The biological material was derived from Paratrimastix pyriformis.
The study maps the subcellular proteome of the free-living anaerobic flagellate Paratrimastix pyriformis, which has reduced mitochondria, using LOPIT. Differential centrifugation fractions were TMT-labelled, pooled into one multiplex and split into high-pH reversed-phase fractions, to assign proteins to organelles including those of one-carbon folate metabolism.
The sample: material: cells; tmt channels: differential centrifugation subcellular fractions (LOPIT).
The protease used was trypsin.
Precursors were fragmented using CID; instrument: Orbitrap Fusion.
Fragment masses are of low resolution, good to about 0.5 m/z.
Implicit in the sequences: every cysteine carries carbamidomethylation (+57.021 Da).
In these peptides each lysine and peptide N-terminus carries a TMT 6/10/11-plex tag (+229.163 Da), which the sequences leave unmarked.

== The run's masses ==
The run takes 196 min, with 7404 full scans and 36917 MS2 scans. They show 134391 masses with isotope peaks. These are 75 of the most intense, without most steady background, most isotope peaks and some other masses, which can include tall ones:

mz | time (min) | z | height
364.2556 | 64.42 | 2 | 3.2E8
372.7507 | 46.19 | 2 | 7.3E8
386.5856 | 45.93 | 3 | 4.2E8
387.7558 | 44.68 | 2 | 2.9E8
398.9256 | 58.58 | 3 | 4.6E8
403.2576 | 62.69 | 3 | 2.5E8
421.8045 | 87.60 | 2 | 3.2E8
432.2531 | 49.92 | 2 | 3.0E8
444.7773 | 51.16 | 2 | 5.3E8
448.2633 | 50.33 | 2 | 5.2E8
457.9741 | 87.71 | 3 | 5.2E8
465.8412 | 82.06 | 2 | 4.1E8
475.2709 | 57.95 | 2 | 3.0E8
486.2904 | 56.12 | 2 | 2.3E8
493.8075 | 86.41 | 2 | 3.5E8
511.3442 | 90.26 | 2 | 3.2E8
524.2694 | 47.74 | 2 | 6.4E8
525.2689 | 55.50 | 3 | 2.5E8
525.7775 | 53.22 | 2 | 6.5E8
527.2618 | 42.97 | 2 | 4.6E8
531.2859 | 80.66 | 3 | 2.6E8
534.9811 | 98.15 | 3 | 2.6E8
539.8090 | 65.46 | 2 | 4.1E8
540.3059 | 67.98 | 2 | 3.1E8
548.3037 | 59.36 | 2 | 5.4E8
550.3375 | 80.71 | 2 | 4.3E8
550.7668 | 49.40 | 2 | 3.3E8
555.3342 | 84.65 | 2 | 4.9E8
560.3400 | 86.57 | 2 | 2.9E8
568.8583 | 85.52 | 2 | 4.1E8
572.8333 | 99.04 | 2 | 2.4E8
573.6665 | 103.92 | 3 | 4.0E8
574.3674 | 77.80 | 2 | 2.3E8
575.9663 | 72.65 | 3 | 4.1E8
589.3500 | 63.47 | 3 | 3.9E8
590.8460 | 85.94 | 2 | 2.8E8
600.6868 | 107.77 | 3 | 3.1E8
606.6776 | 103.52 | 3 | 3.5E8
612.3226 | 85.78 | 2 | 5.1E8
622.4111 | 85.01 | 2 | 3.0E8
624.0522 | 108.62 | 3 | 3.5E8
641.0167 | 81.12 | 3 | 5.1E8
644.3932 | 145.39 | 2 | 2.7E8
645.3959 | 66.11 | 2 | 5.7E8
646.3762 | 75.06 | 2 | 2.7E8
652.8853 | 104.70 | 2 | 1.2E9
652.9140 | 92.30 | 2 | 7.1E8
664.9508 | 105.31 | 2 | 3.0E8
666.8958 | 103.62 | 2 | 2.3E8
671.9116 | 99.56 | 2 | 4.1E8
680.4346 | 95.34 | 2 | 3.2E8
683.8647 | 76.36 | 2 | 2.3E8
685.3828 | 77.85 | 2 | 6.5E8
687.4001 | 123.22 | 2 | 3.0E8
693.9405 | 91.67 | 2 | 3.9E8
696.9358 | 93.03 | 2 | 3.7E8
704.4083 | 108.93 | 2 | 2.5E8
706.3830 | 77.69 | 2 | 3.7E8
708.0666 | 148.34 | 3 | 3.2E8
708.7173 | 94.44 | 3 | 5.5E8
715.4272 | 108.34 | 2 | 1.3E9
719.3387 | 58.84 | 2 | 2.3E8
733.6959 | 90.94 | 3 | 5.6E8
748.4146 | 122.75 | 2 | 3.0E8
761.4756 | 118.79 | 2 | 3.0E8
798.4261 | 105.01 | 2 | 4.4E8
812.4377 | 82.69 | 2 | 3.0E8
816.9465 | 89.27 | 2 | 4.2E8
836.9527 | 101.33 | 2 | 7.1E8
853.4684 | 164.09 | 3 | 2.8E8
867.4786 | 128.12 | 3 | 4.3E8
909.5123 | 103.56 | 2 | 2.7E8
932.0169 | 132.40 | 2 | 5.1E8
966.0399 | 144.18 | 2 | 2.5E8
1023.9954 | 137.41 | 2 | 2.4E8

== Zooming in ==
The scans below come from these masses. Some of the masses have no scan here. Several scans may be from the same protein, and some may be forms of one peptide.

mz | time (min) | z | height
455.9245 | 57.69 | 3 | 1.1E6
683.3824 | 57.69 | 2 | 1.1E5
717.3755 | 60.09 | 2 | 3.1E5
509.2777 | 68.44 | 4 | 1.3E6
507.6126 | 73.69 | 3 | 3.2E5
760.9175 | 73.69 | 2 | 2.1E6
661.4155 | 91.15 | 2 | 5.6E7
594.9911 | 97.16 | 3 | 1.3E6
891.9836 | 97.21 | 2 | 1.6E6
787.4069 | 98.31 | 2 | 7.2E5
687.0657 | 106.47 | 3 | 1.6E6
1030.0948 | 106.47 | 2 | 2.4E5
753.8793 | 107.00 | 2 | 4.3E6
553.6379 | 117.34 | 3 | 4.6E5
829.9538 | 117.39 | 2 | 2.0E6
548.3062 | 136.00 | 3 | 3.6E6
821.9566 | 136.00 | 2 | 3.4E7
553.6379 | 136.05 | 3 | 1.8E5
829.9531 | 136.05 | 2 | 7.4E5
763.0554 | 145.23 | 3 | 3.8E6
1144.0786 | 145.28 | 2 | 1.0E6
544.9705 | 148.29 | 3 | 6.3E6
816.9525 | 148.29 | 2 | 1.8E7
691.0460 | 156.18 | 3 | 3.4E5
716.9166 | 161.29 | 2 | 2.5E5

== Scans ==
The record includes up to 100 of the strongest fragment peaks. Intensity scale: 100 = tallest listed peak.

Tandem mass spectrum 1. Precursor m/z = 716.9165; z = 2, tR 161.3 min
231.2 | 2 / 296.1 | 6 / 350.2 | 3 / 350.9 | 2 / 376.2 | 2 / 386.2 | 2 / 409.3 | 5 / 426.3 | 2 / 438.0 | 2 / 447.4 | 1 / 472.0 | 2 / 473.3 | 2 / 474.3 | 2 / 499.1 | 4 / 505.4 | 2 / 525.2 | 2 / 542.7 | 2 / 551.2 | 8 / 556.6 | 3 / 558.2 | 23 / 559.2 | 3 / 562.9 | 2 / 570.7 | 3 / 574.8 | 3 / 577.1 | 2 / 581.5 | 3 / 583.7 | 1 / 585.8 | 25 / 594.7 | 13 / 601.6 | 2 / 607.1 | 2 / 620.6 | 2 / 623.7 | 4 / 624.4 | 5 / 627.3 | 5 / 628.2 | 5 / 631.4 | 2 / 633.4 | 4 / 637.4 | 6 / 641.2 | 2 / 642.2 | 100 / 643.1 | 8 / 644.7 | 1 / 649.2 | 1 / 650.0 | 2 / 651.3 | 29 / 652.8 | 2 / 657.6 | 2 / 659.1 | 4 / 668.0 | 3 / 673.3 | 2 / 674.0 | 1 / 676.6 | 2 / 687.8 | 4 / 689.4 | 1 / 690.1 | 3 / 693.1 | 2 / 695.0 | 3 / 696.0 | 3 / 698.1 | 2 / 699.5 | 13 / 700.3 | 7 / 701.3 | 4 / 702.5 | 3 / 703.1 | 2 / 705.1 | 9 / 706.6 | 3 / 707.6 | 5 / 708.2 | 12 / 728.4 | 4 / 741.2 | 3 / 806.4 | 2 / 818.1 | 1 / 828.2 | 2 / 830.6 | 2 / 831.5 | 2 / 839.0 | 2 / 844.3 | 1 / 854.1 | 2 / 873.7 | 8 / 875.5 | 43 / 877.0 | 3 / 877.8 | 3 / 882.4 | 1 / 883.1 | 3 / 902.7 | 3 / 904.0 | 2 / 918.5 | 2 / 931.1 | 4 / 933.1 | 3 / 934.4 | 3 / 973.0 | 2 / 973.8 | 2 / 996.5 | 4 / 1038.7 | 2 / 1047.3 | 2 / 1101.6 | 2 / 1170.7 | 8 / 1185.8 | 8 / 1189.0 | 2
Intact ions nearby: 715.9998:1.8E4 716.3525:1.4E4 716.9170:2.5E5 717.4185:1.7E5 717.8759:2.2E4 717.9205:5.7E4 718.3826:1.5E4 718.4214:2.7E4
Annotation:
558.2 y5+
705.1 y6+ +F
806.4 y7+ +T
934.4 y9+ +GA
386.2 b2+ +VG
499.1 b3+ +I
627.3 b5+ +GA
728.4 b6+ +T
875.5 b7+ +F
1101.6 b9+ +PE
1170.7 b10-H2O+
559.2 y5+ 13C
Plausible peptides:
1. VGIGATFPESIL (0.99)
Protein: AP-2 complex subunit mu (PAPYR_3855, A0ABQ8ULR8)

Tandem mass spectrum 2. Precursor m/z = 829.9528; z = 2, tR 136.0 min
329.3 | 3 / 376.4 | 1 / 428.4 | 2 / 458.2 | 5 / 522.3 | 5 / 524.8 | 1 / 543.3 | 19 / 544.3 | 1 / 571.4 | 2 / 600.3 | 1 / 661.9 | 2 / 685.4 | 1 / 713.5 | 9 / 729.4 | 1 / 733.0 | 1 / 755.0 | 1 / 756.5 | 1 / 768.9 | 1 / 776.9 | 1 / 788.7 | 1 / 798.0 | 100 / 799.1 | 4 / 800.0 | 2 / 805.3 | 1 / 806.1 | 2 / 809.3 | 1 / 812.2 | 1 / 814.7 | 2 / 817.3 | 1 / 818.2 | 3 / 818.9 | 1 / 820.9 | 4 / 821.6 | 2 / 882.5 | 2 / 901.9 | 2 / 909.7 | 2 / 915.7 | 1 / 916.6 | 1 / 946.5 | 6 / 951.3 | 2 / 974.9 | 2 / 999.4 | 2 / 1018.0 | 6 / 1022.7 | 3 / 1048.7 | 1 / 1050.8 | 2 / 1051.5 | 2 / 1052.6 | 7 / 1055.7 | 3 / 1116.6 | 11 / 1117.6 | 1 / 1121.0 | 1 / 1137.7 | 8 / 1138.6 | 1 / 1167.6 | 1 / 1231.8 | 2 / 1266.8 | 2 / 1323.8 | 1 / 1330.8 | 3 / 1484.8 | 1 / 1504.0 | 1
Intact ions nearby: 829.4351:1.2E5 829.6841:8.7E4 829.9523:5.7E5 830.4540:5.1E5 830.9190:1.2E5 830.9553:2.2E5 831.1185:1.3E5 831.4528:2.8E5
Annotation:
522.3 y4+
946.5 y8+
1116.6 y10+ +GL
1330.8 y12+ +VD
329.3 b1+ +V
428.4 b2+ +V
543.3 b3+ +D
713.5 b5+ +GL
909.7 b7+ +PV
1022.7 b8+ +L
1137.7 b9+ +D
820.9 prec-H2O++
544.3 b3+ 13C
1117.6 y10+ 13C
1138.6 b9+ 13C
Plausible peptides:
1. VVDGLPVLDAM(ox)ER (0.99)
Protein: Peptidyl-prolyl cis-trans isomerase (PAPYR_35, A0ABQ8UZP7)

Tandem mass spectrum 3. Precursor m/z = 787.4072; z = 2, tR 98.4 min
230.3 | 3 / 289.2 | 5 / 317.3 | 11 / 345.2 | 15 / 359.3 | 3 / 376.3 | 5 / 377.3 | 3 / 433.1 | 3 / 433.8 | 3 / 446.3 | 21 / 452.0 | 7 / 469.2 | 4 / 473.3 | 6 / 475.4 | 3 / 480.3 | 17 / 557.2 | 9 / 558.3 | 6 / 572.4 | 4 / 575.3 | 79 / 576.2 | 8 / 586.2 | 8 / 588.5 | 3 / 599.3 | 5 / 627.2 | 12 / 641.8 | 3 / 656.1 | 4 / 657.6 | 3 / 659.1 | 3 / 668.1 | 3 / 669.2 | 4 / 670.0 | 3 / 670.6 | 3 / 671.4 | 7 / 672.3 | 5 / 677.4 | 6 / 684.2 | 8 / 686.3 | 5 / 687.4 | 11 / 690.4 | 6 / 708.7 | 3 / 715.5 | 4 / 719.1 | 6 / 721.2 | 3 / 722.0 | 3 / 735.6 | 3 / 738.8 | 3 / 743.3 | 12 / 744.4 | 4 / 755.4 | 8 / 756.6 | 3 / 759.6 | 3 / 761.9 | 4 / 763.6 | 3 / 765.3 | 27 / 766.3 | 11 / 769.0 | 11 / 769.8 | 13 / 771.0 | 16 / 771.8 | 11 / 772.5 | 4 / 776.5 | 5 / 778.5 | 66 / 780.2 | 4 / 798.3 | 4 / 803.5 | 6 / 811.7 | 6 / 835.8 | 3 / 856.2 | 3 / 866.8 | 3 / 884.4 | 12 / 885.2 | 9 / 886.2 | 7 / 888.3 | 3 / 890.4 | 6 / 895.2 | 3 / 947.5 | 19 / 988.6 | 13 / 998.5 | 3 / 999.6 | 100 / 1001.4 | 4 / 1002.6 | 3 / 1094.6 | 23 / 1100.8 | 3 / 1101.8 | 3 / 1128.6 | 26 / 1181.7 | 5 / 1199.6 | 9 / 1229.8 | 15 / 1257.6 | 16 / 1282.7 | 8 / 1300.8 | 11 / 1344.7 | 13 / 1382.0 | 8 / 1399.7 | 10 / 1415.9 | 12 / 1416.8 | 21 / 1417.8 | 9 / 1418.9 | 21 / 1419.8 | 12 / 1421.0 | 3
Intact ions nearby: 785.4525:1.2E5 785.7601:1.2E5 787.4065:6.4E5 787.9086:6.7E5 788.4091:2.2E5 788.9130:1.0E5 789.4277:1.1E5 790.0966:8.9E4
Annotation:
446.3 y4+
575.3 y5+ +E
690.4 y6+ +D
803.5 y7+ +L
890.4 y8+ +S
947.5 y9+ +G
1094.6 y10+ +F
1257.6 y11+ +Y
317.3 b1+ +S
480.3 b2+ +Y
627.2 b3+ +F
884.4 b6+ +GSL
999.6 b7+ +D
1128.6 b8+ +E
1199.6 b9+ +A
1300.8 b10+ +T
1399.7 b11+ +V
1181.7 b9-H2O+
289.2 a1+
599.3 a3+
743.3 a5+
778.5 prec-H2O++
576.2 y5+ 13C
Plausible peptides:
1. SYFGSLDEATVR (0.99)
Protein: AP-2 complex subunit mu (PAPYR_3855, A0ABQ8ULR8)

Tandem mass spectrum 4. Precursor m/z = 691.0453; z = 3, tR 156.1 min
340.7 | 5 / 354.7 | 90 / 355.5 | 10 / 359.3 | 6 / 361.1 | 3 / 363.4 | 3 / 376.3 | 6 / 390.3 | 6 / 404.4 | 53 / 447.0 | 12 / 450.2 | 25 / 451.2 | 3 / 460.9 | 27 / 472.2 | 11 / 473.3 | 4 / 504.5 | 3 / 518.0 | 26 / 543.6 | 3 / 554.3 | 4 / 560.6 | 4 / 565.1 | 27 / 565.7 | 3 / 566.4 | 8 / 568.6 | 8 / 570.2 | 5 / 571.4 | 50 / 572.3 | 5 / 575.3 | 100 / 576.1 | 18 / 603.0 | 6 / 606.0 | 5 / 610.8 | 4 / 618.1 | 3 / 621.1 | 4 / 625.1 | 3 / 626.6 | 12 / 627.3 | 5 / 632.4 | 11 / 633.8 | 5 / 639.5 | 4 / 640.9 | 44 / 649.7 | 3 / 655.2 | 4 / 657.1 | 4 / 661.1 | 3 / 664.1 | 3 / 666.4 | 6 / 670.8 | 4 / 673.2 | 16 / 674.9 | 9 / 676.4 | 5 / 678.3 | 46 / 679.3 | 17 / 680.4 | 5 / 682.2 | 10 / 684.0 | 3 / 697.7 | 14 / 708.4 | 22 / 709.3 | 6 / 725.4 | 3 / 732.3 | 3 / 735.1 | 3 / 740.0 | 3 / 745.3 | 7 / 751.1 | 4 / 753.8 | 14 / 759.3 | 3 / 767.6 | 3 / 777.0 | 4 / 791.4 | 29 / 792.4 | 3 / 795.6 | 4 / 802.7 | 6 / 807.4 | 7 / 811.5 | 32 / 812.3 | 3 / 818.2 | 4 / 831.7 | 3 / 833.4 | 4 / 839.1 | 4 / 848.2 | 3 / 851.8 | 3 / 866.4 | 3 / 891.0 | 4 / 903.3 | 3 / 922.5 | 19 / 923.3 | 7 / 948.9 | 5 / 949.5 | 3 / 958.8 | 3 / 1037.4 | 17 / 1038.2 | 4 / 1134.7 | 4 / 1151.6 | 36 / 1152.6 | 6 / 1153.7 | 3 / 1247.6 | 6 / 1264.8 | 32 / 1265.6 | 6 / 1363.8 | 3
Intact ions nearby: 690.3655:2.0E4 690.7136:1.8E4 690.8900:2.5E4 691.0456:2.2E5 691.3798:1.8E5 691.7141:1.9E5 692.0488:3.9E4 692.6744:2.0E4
Annotation:
450.2 y3+ +FQR
565.1 y4+ +D
678.3 y5+ +L
791.4 y6+ +L
922.5 y7+ +M
1037.4 y8+ +D
1151.6 y9+ +N
682.2 y11++ +VL
359.3 b1+ +E
472.2 b2+ +L
571.4 b3+ +V
708.4 b4+ +H
354.7 b4++
807.4 b5+ +V
404.4 b5++
460.9 b6++ +L
518.0 b7++ +N
575.3 b8++ +D
640.9 b9++ +M
697.7 b10++ +L
753.8 b11++ +L
811.5 b12++ +D
948.9 b14++ +FQ
566.4 b8-H2O++
451.2 y3+ 13C
473.3 b2+ 13C
572.3 b3+ 13C
679.3 y5+ 13C
709.3 b4+ 13C
792.4 y6+ 13C
923.3 y7+ 13C
1152.6 y9+ 13C
Plausible peptides:
1. ELVHVLNDMLLDFQR (0.99)
Protein: Vacuolar fusion protein CCZ1 (PAPYR_6170, A0ABQ8UG25)

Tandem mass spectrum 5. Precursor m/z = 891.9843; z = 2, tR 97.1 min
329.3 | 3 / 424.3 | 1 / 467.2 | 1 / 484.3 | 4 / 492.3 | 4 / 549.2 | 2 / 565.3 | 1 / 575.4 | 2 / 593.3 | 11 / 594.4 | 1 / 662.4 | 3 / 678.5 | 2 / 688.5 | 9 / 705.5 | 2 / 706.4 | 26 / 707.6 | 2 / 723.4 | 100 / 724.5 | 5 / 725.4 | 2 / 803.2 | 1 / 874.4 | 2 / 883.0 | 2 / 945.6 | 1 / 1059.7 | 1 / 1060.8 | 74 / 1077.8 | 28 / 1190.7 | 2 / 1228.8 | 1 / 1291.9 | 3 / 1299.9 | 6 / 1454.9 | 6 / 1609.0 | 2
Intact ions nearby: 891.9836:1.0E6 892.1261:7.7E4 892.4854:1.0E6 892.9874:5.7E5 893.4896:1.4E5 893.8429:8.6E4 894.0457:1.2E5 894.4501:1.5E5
Annotation:
484.3 y4+
723.4 y7+ +PAA
1077.8 y11+
1190.7 y12+ +I
1291.9 y13+ +T
1454.9 y14+ +Y
329.3 b1+ +V
492.3 b2+ +Y
593.3 b3+ +T
945.6 b7+
1060.8 b8+ +D
1228.8 b10+ +PA
1299.9 b11+ +A
1609.0 b14+ +PPD
705.5 y7-H2O+
575.4 b3-H2O+
688.5 b4-H2O+
565.3 a3+
678.5 a4+
706.4 b4+ or y7-NH3+
594.4 b3+ 13C
724.5 y7+ 13C
Plausible peptides:
1. VYTIPAADPAAPPDR (0.99)
Protein: FERM domain-containing protein (PAPYR_3103, A0ABQ8UT07)

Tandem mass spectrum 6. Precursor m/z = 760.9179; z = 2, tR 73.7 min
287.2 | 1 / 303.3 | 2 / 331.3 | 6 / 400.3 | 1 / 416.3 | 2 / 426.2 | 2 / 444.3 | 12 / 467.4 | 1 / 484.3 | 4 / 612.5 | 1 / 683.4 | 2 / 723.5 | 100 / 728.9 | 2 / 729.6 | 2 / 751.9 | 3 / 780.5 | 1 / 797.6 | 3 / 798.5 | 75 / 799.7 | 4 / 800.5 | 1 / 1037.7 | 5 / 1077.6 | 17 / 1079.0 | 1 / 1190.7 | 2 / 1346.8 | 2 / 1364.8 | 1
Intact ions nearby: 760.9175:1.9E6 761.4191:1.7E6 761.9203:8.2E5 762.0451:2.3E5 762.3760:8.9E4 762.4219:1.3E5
Against scan 5, the neutral mass is about 262.13 Da lighter. Shared peaks include scan 5's y4+, y7+ and y11+. Shifted by that mass: scan 5's b3+ to 331.3 (b1+ here), b8+ to 798.5 (b6+ here), b11+ to 1037.7 (b9+ here), b14+ to 1346.8 (b12+ here).
Annotation:
484.3 y4+
723.5 y7+ +PAA
1077.6 y11+
331.3 b1+ +T
444.3 b2+ +I
798.5 b6+
1037.7 b9+ +PAA
1346.8 b12+ +PPD
780.5 b6-H2O+
303.3 a1+
416.3 a2+
751.9 prec-H2O++
Plausible peptides:
1. TIPAADPAAPPDR (0.99)
Protein: FERM domain-containing protein (PAPYR_3103, A0ABQ8UT07)

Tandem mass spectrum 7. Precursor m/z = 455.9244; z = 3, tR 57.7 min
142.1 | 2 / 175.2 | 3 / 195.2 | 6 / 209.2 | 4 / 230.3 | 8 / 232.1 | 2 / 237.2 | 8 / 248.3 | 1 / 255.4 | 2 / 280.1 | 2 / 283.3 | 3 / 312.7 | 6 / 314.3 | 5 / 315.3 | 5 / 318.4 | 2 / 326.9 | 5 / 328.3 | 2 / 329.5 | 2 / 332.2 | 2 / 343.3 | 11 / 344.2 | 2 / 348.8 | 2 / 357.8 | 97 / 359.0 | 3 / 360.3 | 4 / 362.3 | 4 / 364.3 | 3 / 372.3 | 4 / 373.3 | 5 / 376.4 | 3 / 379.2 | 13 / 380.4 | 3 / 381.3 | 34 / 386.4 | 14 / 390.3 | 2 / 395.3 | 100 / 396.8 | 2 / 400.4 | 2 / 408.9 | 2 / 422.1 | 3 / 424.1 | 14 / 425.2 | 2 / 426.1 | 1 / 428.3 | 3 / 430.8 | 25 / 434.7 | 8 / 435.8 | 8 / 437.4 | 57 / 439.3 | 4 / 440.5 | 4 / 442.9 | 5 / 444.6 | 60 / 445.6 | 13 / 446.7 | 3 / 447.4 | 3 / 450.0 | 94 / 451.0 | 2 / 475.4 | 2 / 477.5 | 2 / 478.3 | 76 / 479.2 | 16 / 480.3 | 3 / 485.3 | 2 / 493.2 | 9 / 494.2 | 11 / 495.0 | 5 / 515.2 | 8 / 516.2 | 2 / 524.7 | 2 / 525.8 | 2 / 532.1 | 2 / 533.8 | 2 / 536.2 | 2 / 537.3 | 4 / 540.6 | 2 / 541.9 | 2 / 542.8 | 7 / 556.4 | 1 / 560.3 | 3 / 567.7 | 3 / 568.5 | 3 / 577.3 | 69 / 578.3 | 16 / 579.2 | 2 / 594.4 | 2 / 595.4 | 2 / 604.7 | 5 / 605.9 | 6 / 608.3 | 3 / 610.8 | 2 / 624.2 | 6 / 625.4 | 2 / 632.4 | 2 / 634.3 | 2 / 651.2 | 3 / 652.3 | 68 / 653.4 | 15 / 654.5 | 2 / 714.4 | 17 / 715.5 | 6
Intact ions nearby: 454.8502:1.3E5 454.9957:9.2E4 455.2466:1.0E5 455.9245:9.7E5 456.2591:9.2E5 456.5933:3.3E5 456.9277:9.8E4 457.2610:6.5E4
Annotation:
175.2 y1+ +R
232.1 y2+ +G
379.2 y3+ +F
478.3 y4+ +V
577.3 y5+ +V
714.4 y6+ +H
357.8 y6++
343.3 b1+ +L
515.2 b3+ +DG
652.3 b4+ +H
395.3 b5++ +H
444.6 b6++ +V
494.2 b7++ +V
386.4 b5-H2O++
315.3 a1+
450.0 prec-H2O+++
479.2 y4+ 13C
516.2 b3+ 13C
578.3 y5+ 13C
653.4 b4+ 13C
715.5 y6+ 13C
Plausible peptides:
1. LDGHHVVFGR (0.99)
Protein: Peptidyl-prolyl cis-trans isomerase (PAPYR_35, A0ABQ8UZP7)

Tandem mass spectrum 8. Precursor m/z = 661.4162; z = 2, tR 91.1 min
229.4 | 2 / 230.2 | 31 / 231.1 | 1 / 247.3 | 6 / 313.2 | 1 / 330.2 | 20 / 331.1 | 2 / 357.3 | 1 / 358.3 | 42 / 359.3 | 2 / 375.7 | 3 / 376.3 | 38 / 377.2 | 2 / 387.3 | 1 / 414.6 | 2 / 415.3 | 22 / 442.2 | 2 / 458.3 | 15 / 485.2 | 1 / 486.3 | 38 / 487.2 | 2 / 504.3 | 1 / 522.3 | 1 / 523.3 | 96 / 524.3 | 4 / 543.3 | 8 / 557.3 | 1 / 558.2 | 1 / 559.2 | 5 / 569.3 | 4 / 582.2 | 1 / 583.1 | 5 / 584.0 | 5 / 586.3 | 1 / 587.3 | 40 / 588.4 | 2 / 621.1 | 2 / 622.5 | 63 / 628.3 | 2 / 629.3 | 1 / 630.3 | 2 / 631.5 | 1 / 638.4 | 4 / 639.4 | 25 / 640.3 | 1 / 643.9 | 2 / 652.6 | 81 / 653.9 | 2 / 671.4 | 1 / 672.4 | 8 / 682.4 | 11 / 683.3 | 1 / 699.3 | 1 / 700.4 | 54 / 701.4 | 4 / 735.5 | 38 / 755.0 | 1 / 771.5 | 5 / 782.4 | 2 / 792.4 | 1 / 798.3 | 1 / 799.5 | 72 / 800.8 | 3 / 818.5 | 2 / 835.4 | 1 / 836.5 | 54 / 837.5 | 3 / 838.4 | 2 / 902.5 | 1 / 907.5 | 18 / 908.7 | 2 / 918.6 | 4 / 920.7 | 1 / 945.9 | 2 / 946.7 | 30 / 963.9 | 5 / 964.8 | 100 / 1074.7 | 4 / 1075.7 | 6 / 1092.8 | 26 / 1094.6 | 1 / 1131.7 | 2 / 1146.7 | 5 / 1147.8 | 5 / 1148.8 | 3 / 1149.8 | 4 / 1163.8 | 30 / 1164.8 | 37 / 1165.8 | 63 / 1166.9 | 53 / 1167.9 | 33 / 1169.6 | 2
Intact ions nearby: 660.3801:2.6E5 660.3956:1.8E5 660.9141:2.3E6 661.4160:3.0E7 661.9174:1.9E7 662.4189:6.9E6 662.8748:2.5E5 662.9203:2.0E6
Annotation:
376.3 y1+ +K
523.3 y2+ +F
622.5 y3+ +V
735.5 y4+ +L
836.5 y5+ +T
907.5 y6+ +A
964.8 y7+ +G
358.3 b1+ +Q
415.3 b2+ +G
486.3 b3+ +A
587.3 b4+ +T
700.4 b5+ +L
799.5 b6+ +V
946.7 b7+ +F
569.3 b4-H2O+
682.4 b5-H2O+
330.2 a1+
458.3 a3+
672.4 a5+
771.5 a6+
918.6 a7+
652.6 prec-H2O++
377.2 y1+ 13C
487.2 b3+ 13C
524.3 y2+ 13C
588.4 b4+ 13C
701.4 b5+ 13C
837.5 y5+ 13C
908.7 y6+ 13C
Plausible peptides:
1. QGATLVFK (0.99)
Protein: FERM domain-containing protein (PAPYR_3103, A0ABQ8UT07)

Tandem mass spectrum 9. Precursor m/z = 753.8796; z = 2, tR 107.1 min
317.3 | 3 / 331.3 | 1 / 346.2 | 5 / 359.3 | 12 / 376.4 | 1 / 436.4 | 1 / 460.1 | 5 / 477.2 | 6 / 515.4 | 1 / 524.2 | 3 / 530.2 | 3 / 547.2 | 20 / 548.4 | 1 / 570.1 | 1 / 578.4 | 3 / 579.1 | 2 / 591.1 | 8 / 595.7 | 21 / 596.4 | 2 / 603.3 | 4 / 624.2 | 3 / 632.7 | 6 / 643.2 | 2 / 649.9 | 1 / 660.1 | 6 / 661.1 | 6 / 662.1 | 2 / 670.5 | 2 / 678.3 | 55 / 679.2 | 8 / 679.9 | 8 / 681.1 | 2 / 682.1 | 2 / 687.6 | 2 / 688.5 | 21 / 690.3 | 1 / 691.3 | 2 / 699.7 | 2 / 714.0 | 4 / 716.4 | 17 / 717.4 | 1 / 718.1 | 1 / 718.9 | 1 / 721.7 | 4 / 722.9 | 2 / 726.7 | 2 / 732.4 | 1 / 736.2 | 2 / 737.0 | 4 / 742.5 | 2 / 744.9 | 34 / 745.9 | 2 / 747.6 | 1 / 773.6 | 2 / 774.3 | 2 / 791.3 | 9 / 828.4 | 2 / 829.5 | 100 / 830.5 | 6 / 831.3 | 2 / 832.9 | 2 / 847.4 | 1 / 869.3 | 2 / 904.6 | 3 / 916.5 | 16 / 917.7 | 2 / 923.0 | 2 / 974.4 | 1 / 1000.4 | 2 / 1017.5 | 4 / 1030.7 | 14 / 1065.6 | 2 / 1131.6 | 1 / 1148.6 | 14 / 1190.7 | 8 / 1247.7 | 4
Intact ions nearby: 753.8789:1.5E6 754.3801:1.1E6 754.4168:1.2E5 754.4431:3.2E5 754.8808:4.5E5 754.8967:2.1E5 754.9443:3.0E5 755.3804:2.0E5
Annotation:
317.3 y3+ +GQL
477.2 y4+ +C
591.1 y5+ +N
678.3 y6+ +S
791.3 y7+ +I
904.6 y8+ +I
1148.6 y10+ +PM(ox)
359.3 b1+ +E
603.3 b3+ +PM(ox)
716.4 b4+ +I
829.5 b5+ +I
916.5 b6+ +S
1030.7 b7+ +N
1190.7 b8+ +C
1247.7 b9+ +G
460.1 y4-NH3+
688.5 a4+
744.9 prec-H2O++
679.2 y6+ 13C
717.4 b4+ 13C
830.5 b5+ 13C
Plausible peptides:
1. EPM(ox)IISNCGQL (0.99)
Protein: Peptidyl-prolyl cis-trans isomerase (PAPYR_35, A0ABQ8UZP7)

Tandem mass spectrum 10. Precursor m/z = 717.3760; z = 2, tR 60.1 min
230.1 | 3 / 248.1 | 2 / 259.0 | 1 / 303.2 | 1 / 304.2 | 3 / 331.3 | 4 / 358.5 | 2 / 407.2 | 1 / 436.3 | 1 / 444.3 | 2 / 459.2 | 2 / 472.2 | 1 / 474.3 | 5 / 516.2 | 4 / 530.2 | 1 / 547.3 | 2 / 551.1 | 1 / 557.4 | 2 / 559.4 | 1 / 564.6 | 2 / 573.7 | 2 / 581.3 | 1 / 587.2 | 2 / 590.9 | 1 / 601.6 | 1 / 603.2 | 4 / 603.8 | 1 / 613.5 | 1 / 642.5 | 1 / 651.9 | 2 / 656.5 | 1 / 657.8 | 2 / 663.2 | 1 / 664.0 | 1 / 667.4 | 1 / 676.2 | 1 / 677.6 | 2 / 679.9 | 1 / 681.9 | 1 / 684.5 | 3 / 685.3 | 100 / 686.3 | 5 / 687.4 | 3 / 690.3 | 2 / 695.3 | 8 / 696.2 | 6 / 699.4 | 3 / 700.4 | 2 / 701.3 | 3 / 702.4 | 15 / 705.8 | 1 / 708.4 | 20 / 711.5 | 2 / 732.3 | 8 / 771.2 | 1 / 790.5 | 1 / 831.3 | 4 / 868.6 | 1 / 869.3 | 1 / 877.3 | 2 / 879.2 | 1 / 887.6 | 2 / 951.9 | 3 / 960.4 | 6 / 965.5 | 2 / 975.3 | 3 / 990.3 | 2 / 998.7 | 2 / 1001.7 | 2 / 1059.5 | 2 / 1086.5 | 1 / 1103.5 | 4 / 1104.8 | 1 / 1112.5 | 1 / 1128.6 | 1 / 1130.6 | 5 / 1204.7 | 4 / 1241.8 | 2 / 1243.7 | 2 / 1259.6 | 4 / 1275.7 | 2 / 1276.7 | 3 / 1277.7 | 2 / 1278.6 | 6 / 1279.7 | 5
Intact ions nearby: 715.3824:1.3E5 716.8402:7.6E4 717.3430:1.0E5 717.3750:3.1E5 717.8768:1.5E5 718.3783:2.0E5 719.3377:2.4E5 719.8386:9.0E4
Annotation:
474.3 y4+
603.2 y5+ +E
732.3 y6+ +E
975.3 y9+ +GAD
1103.5 y10+ +Q
331.3 b1+ +T
516.2 b3+ +QG
702.4 b5+ +AD
831.3 b6+ +E
960.4 b7+ +E
1059.5 b8+ +V
1259.6 b10+ +SL
685.3 b5-NH3+
708.4 prec-H2O++
686.3 b5-NH3+ 13C
Plausible peptides:
1. TQGADEEVSLR (0.99)
Protein: Origin recognition complex subunit 2 RecA-like domain-containing protein (PAPYR_6171, A0ABQ8UN94)

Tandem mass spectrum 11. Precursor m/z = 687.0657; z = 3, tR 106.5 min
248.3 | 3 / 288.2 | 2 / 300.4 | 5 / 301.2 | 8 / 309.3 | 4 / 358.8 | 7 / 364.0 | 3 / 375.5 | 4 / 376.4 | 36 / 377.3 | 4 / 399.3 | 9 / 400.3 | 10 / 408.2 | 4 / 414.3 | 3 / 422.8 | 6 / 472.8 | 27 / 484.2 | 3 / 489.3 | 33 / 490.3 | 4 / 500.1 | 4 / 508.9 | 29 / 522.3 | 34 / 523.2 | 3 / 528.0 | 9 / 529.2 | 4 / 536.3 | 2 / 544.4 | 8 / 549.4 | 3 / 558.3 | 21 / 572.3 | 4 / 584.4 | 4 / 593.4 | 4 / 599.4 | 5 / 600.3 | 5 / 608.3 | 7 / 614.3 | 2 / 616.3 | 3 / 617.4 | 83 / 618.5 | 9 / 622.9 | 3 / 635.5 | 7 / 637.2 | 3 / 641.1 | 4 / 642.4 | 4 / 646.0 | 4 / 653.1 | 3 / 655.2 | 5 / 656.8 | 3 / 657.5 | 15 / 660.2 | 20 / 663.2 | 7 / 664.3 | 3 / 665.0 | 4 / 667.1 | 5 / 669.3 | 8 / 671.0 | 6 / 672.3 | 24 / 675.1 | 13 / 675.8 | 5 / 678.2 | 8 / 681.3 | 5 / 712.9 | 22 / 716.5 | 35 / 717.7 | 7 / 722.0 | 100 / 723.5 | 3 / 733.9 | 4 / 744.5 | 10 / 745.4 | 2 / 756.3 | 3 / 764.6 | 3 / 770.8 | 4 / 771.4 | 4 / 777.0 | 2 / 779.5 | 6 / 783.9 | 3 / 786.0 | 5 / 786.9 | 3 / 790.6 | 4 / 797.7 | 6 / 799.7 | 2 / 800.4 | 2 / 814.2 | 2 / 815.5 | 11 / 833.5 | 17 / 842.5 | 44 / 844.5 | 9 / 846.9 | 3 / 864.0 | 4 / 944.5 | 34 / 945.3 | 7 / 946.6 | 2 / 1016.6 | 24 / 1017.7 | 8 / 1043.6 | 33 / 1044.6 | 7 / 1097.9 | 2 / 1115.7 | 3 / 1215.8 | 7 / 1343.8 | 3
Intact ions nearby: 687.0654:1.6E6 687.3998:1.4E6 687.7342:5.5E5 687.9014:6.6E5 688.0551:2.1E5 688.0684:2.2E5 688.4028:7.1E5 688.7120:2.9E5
Annotation:
376.4 y1+ +K
489.3 y2+ +L
617.4 y3+ +Q
716.5 y4+ +V
844.5 y5+ +Q
1016.6 y7+ +N(deam)G
508.9 y7++
1115.7 y8+ +V
558.3 y8++
622.9 y9++ +E
544.4 b3+ +NTV
657.5 b4+ +L
744.5 b5+ +S
815.5 b6+ +A
944.5 b7+ +E
472.8 b7++
1043.6 b8+ +V
522.3 b8++
608.3 b10++ +N(deam)G
1343.8 b11+ +Q
672.3 b11++
722.0 b12++ +V
786.0 b13++ +Q
842.5 b14++ +L
712.9 b12-H2O++
833.5 b14-H2O++
377.3 y1+ 13C
490.3 y2+ 13C
618.5 y3+ 13C
717.7 y4+ 13C
745.4 b5+ 13C
945.3 b7+ 13C
1017.7 y7+ 13C
1044.6 b8+ 13C
Plausible peptides:
1. NTVLSAEVN(deam)GQVQLK (0.95)
Protein: AP-2 complex subunit mu (PAPYR_3855, A0ABQ8ULR8)

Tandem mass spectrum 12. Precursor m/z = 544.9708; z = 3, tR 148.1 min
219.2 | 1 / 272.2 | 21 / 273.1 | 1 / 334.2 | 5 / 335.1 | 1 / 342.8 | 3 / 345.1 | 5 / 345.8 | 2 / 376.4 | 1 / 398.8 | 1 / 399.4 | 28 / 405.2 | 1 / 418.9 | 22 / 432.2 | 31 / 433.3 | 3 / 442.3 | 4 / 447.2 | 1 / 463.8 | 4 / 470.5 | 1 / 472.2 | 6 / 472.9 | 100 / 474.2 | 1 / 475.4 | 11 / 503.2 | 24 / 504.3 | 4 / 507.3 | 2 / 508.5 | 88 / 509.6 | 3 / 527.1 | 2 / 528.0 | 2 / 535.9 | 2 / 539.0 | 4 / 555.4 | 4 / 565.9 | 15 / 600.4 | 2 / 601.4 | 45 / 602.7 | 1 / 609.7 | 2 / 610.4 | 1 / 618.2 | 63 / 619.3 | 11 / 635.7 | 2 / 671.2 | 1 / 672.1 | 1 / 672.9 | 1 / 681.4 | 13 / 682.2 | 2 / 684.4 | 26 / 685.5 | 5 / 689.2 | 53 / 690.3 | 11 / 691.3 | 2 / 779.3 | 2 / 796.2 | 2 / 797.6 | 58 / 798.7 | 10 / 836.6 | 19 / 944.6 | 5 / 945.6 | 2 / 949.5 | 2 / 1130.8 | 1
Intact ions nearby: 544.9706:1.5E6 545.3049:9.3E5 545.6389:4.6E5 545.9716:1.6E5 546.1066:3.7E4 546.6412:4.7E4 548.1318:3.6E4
Annotation:
272.2 y2+ +PR
432.2 y3+ +C
503.2 y4+ +A
618.2 y5+ +D
689.2 y6+ +A
345.1 y6++
418.9 y7++ +F
949.5 y8+ +L
475.4 y8++
442.3 b2+ +LV
555.4 b3+ +I
684.4 b4+ +E
342.8 b4++
797.6 b5+ +L
399.4 b5++
944.6 b6+ +F
472.9 b6++
508.5 b7++ +A
565.9 b8++ +D
601.4 b9++ +A
681.4 b10++ +C
463.8 b6-H2O++
539.0 prec-H2O+++
433.3 y3+ 13C
504.3 y4+ 13C
619.3 y5+ 13C
685.5 b4+ 13C
690.3 y6+ 13C
798.7 b5+ 13C
945.6 b6+ 13C
Plausible peptides:
1. LVIELFADACPR (0.99)
Protein: Peptidyl-prolyl cis-trans isomerase (PAPYR_35, A0ABQ8UZP7)

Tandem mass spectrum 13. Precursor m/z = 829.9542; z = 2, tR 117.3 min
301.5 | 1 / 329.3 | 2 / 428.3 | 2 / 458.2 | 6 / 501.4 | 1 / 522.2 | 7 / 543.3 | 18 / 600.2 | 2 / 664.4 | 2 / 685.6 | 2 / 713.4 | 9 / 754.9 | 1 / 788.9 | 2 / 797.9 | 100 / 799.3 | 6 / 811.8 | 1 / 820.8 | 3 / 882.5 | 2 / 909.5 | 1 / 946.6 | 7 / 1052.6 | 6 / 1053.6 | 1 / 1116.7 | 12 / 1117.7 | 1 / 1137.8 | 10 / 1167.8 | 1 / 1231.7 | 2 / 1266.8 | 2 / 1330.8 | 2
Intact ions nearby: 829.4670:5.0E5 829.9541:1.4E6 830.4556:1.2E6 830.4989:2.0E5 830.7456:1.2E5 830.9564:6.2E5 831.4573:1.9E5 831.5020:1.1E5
The same precursor as scan 2, but 19 min earlier. Recurring here: scan 2's b3+, b5+, b7+, b9+, y4+, y8+, y10+ and y12+.
Annotation:
522.2 y4+
946.6 y8+
1116.7 y10+ +GL
1330.8 y12+ +VD
329.3 b1+ +V
428.3 b2+ +V
543.3 b3+ +D
600.2 b4+ +G
713.4 b5+ +L
909.5 b7+ +PV
1137.8 b9+ +LD
820.8 prec-H2O++
1117.7 y10+ 13C
Plausible peptides:
1. VVDGLPVLDAM(ox)ER (0.99)
Protein: Peptidyl-prolyl cis-trans isomerase (PAPYR_35, A0ABQ8UZP7)

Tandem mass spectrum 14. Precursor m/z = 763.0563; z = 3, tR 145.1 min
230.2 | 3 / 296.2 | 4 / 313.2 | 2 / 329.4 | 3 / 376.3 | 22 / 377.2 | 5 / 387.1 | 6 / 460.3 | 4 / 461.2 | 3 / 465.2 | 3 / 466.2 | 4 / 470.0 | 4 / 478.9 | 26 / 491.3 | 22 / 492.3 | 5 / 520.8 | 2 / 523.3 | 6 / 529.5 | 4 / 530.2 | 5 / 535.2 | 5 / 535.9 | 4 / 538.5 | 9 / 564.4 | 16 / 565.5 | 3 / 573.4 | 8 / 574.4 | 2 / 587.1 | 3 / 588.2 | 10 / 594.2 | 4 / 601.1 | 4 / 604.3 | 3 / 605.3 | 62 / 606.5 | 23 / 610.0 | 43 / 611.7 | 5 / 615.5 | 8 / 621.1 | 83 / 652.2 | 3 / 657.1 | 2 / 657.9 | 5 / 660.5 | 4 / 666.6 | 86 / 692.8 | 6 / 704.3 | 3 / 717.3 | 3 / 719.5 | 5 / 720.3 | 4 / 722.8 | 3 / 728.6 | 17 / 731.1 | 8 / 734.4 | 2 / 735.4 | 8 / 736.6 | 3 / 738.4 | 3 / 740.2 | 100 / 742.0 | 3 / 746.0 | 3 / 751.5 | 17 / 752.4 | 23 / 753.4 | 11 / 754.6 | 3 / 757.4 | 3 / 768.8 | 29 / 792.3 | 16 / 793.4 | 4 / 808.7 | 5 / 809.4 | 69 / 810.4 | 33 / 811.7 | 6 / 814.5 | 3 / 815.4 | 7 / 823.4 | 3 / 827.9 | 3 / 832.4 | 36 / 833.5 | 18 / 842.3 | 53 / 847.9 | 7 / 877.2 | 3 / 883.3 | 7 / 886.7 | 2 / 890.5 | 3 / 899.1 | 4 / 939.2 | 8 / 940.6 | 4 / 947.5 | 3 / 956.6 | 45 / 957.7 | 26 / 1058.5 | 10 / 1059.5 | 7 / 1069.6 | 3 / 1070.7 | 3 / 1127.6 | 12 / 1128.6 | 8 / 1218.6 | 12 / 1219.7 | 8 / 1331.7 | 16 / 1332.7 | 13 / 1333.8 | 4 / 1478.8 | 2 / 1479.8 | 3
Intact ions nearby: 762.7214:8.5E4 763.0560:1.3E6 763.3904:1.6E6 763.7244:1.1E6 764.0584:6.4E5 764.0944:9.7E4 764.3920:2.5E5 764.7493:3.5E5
Annotation:
376.3 y1+ +K
491.3 y2+ +D
605.3 y3+ +N
752.4 y4+ +F
809.4 y5+ +G
478.9 y6++ +F
1069.6 y7+ +I
535.2 y7++
728.6 y10++ +PEC
460.3 b2+ +VM
573.4 b3+ +L
832.4 b6+ +SGD
1058.5 b8+ +PE
1218.6 b9+ +C
610.0 b9++
1331.7 b10+ +I
666.6 b10++
1478.8 b11+ +F
740.2 b11++
768.8 b12++ +G
842.3 b13++ +F
588.2 y3-NH3+
734.4 y4-H2O+
735.4 y4-NH3+
792.3 y5-NH3+
731.1 b11-H2O++
956.6 y6+ or b15++
377.2 y1+ 13C
492.3 y2+ 13C
574.4 b3+ 13C
606.5 y3+ 13C
753.4 y4+ 13C
793.4 y5-NH3+ 13C
810.4 y5+ 13C
833.5 b6+ 13C
1059.5 b8+ 13C
1070.7 y7+ 13C
1219.7 b9+ 13C
1332.7 b10+ 13C
Plausible peptides:
1. VMLSGDPECIFGFNDK (0.99)
Protein: AP-2 complex subunit mu (PAPYR_3855, A0ABQ8ULR8)

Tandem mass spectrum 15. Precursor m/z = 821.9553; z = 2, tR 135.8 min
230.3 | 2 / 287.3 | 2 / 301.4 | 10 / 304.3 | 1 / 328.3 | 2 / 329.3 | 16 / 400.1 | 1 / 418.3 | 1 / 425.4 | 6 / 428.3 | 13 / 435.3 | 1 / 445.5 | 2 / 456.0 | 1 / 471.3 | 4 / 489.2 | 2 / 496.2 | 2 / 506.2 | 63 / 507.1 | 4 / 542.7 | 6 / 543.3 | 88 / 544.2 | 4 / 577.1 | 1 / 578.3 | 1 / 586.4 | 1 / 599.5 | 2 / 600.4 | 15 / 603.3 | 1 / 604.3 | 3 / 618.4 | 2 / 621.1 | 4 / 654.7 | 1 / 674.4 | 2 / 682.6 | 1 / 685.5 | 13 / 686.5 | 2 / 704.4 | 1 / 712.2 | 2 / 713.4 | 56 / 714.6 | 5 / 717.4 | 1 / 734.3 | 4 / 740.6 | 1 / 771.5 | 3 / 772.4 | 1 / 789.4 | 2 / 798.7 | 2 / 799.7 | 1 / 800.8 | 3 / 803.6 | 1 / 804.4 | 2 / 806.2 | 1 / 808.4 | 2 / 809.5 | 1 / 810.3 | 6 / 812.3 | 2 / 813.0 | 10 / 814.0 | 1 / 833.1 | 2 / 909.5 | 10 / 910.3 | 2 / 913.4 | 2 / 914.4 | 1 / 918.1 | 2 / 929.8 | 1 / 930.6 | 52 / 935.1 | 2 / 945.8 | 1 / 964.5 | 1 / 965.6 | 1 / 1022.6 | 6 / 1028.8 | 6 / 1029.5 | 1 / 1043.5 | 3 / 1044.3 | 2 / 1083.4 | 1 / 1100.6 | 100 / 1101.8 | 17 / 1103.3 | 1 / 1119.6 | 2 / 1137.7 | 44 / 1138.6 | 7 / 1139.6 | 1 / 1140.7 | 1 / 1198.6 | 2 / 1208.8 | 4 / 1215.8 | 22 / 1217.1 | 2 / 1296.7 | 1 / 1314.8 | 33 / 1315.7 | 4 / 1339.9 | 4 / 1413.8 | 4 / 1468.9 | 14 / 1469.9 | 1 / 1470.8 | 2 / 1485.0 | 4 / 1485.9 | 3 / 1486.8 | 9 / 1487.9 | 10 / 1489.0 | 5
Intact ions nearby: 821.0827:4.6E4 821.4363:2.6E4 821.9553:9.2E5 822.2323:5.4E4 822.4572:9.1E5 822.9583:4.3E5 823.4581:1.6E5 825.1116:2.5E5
Against scan 2, the neutral mass is about 16.00 Da lighter. Shared peaks include that scan's b1+, b2+, b3+, b5+, b7+, b8+ and b9+. Moved by the same mass: scan 2's y4+ to 506.2, y8+ to 930.6, y10+ to 1100.6, y12+ to 1314.8.
Annotation:
506.2 y4+
621.1 y5+ +D
734.3 y6+ +L
930.6 y8+ +PV
1043.5 y9+ +L
1100.6 y10+ +G
1215.8 y11+ +D
1314.8 y12+ +V
329.3 b1+ +V
428.3 b2+ +V
543.3 b3+ +D
600.4 b4+ +G
713.4 b5+ +L
810.3 b6+ +P
909.5 b7+ +V
1022.6 b8+ +L
1137.7 b9+ +D
1208.8 b10+ +A
1339.9 b11+ +M
1468.9 b12+ +E
489.2 y4-NH3+
604.3 y5-NH3+
301.4 a1+
685.5 a5+
813.0 prec-H2O++
507.1 y4+ 13C
544.2 b3+ 13C
910.3 b7+ 13C
1044.3 y9+ 13C
1101.8 y10+ 13C
1138.6 b9+ 13C
1315.7 y12+ 13C
1469.9 b12+ 13C
Plausible peptides:
1. VVDGLPVLDAMER (0.99)
Protein: Peptidyl-prolyl cis-trans isomerase (PAPYR_35, A0ABQ8UZP7)

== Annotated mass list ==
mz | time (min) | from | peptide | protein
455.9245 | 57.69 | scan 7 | LDGHHVVFGR | Peptidyl-prolyl cis-trans isomerase (A0ABQ8UZP7)
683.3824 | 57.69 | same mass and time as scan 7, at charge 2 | LDGHHVVFGR | Peptidyl-prolyl cis-trans isomerase (A0ABQ8UZP7)
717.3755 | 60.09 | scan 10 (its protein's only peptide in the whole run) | TQGADEEVSLR | Origin recognition complex subunit 2 RecA-like domain-containing protein (A0ABQ8UN94) (rests on one peptide)
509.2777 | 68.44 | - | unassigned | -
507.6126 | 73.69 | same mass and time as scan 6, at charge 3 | TIPAADPAAPPDR | FERM domain-containing protein (A0ABQ8UT07)
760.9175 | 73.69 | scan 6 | TIPAADPAAPPDR | FERM domain-containing protein (A0ABQ8UT07)
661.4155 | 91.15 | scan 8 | QGATLVFK | FERM domain-containing protein (A0ABQ8UT07)
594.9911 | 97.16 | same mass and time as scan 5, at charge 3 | VYTIPAADPAAPPDR | FERM domain-containing protein (A0ABQ8UT07)
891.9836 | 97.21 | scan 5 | VYTIPAADPAAPPDR | FERM domain-containing protein (A0ABQ8UT07)
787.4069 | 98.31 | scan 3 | SYFGSLDEATVR | AP-2 complex subunit mu (A0ABQ8ULR8)
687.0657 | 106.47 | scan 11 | NTVLSAEVN(deam)GQVQLK | AP-2 complex subunit mu (A0ABQ8ULR8)
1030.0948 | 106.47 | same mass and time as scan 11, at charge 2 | NTVLSAEVN(deam)GQVQLK | AP-2 complex subunit mu (A0ABQ8ULR8)
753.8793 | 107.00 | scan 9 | EPM(ox)IISNCGQL | Peptidyl-prolyl cis-trans isomerase (A0ABQ8UZP7)
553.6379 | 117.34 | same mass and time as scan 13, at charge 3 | VVDGLPVLDAM(ox)ER | Peptidyl-prolyl cis-trans isomerase (A0ABQ8UZP7)
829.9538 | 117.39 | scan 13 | VVDGLPVLDAM(ox)ER | Peptidyl-prolyl cis-trans isomerase (A0ABQ8UZP7)
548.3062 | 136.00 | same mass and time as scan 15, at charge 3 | VVDGLPVLDAMER | Peptidyl-prolyl cis-trans isomerase (A0ABQ8UZP7)
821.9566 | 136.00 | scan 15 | VVDGLPVLDAMER | Peptidyl-prolyl cis-trans isomerase (A0ABQ8UZP7)
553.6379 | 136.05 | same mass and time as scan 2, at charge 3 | VVDGLPVLDAM(ox)ER | Peptidyl-prolyl cis-trans isomerase (A0ABQ8UZP7)
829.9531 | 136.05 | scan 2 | VVDGLPVLDAM(ox)ER | Peptidyl-prolyl cis-trans isomerase (A0ABQ8UZP7)
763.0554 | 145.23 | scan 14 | VMLSGDPECIFGFNDK | AP-2 complex subunit mu (A0ABQ8ULR8)
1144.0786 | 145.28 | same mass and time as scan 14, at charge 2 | VMLSGDPECIFGFNDK | AP-2 complex subunit mu (A0ABQ8ULR8)
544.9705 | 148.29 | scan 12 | LVIELFADACPR | Peptidyl-prolyl cis-trans isomerase (A0ABQ8UZP7)
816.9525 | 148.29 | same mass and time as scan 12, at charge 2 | LVIELFADACPR | Peptidyl-prolyl cis-trans isomerase (A0ABQ8UZP7)
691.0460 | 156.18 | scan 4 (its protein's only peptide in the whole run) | ELVHVLNDMLLDFQR | Vacuolar fusion protein CCZ1 (A0ABQ8UG25) (rests on one peptide)
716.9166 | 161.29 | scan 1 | VGIGATFPESIL | AP-2 complex subunit mu (A0ABQ8ULR8)

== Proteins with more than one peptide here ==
- Scans 1, 3, 11 and 14: 4 peptides of AP-2 complex subunit mu (PAPYR_3855, A0ABQ8ULR8). These scans cover residues 90-101, 182-212 and 299-310 of its 499 residues.
- Scans 2, 7, 9, 12, 13 and 15: 4 peptides of Peptidyl-prolyl cis-trans isomerase (PAPYR_35, A0ABQ8UZP7). These scans cover residues 20-31, 124-146 and 157-167 of its 167 residues.
- Scans 5, 6 and 8: 3 peptides of FERM domain-containing protein (PAPYR_3103, A0ABQ8UT07). These scans cover residues 67-74 and 269-283 of its 352 residues.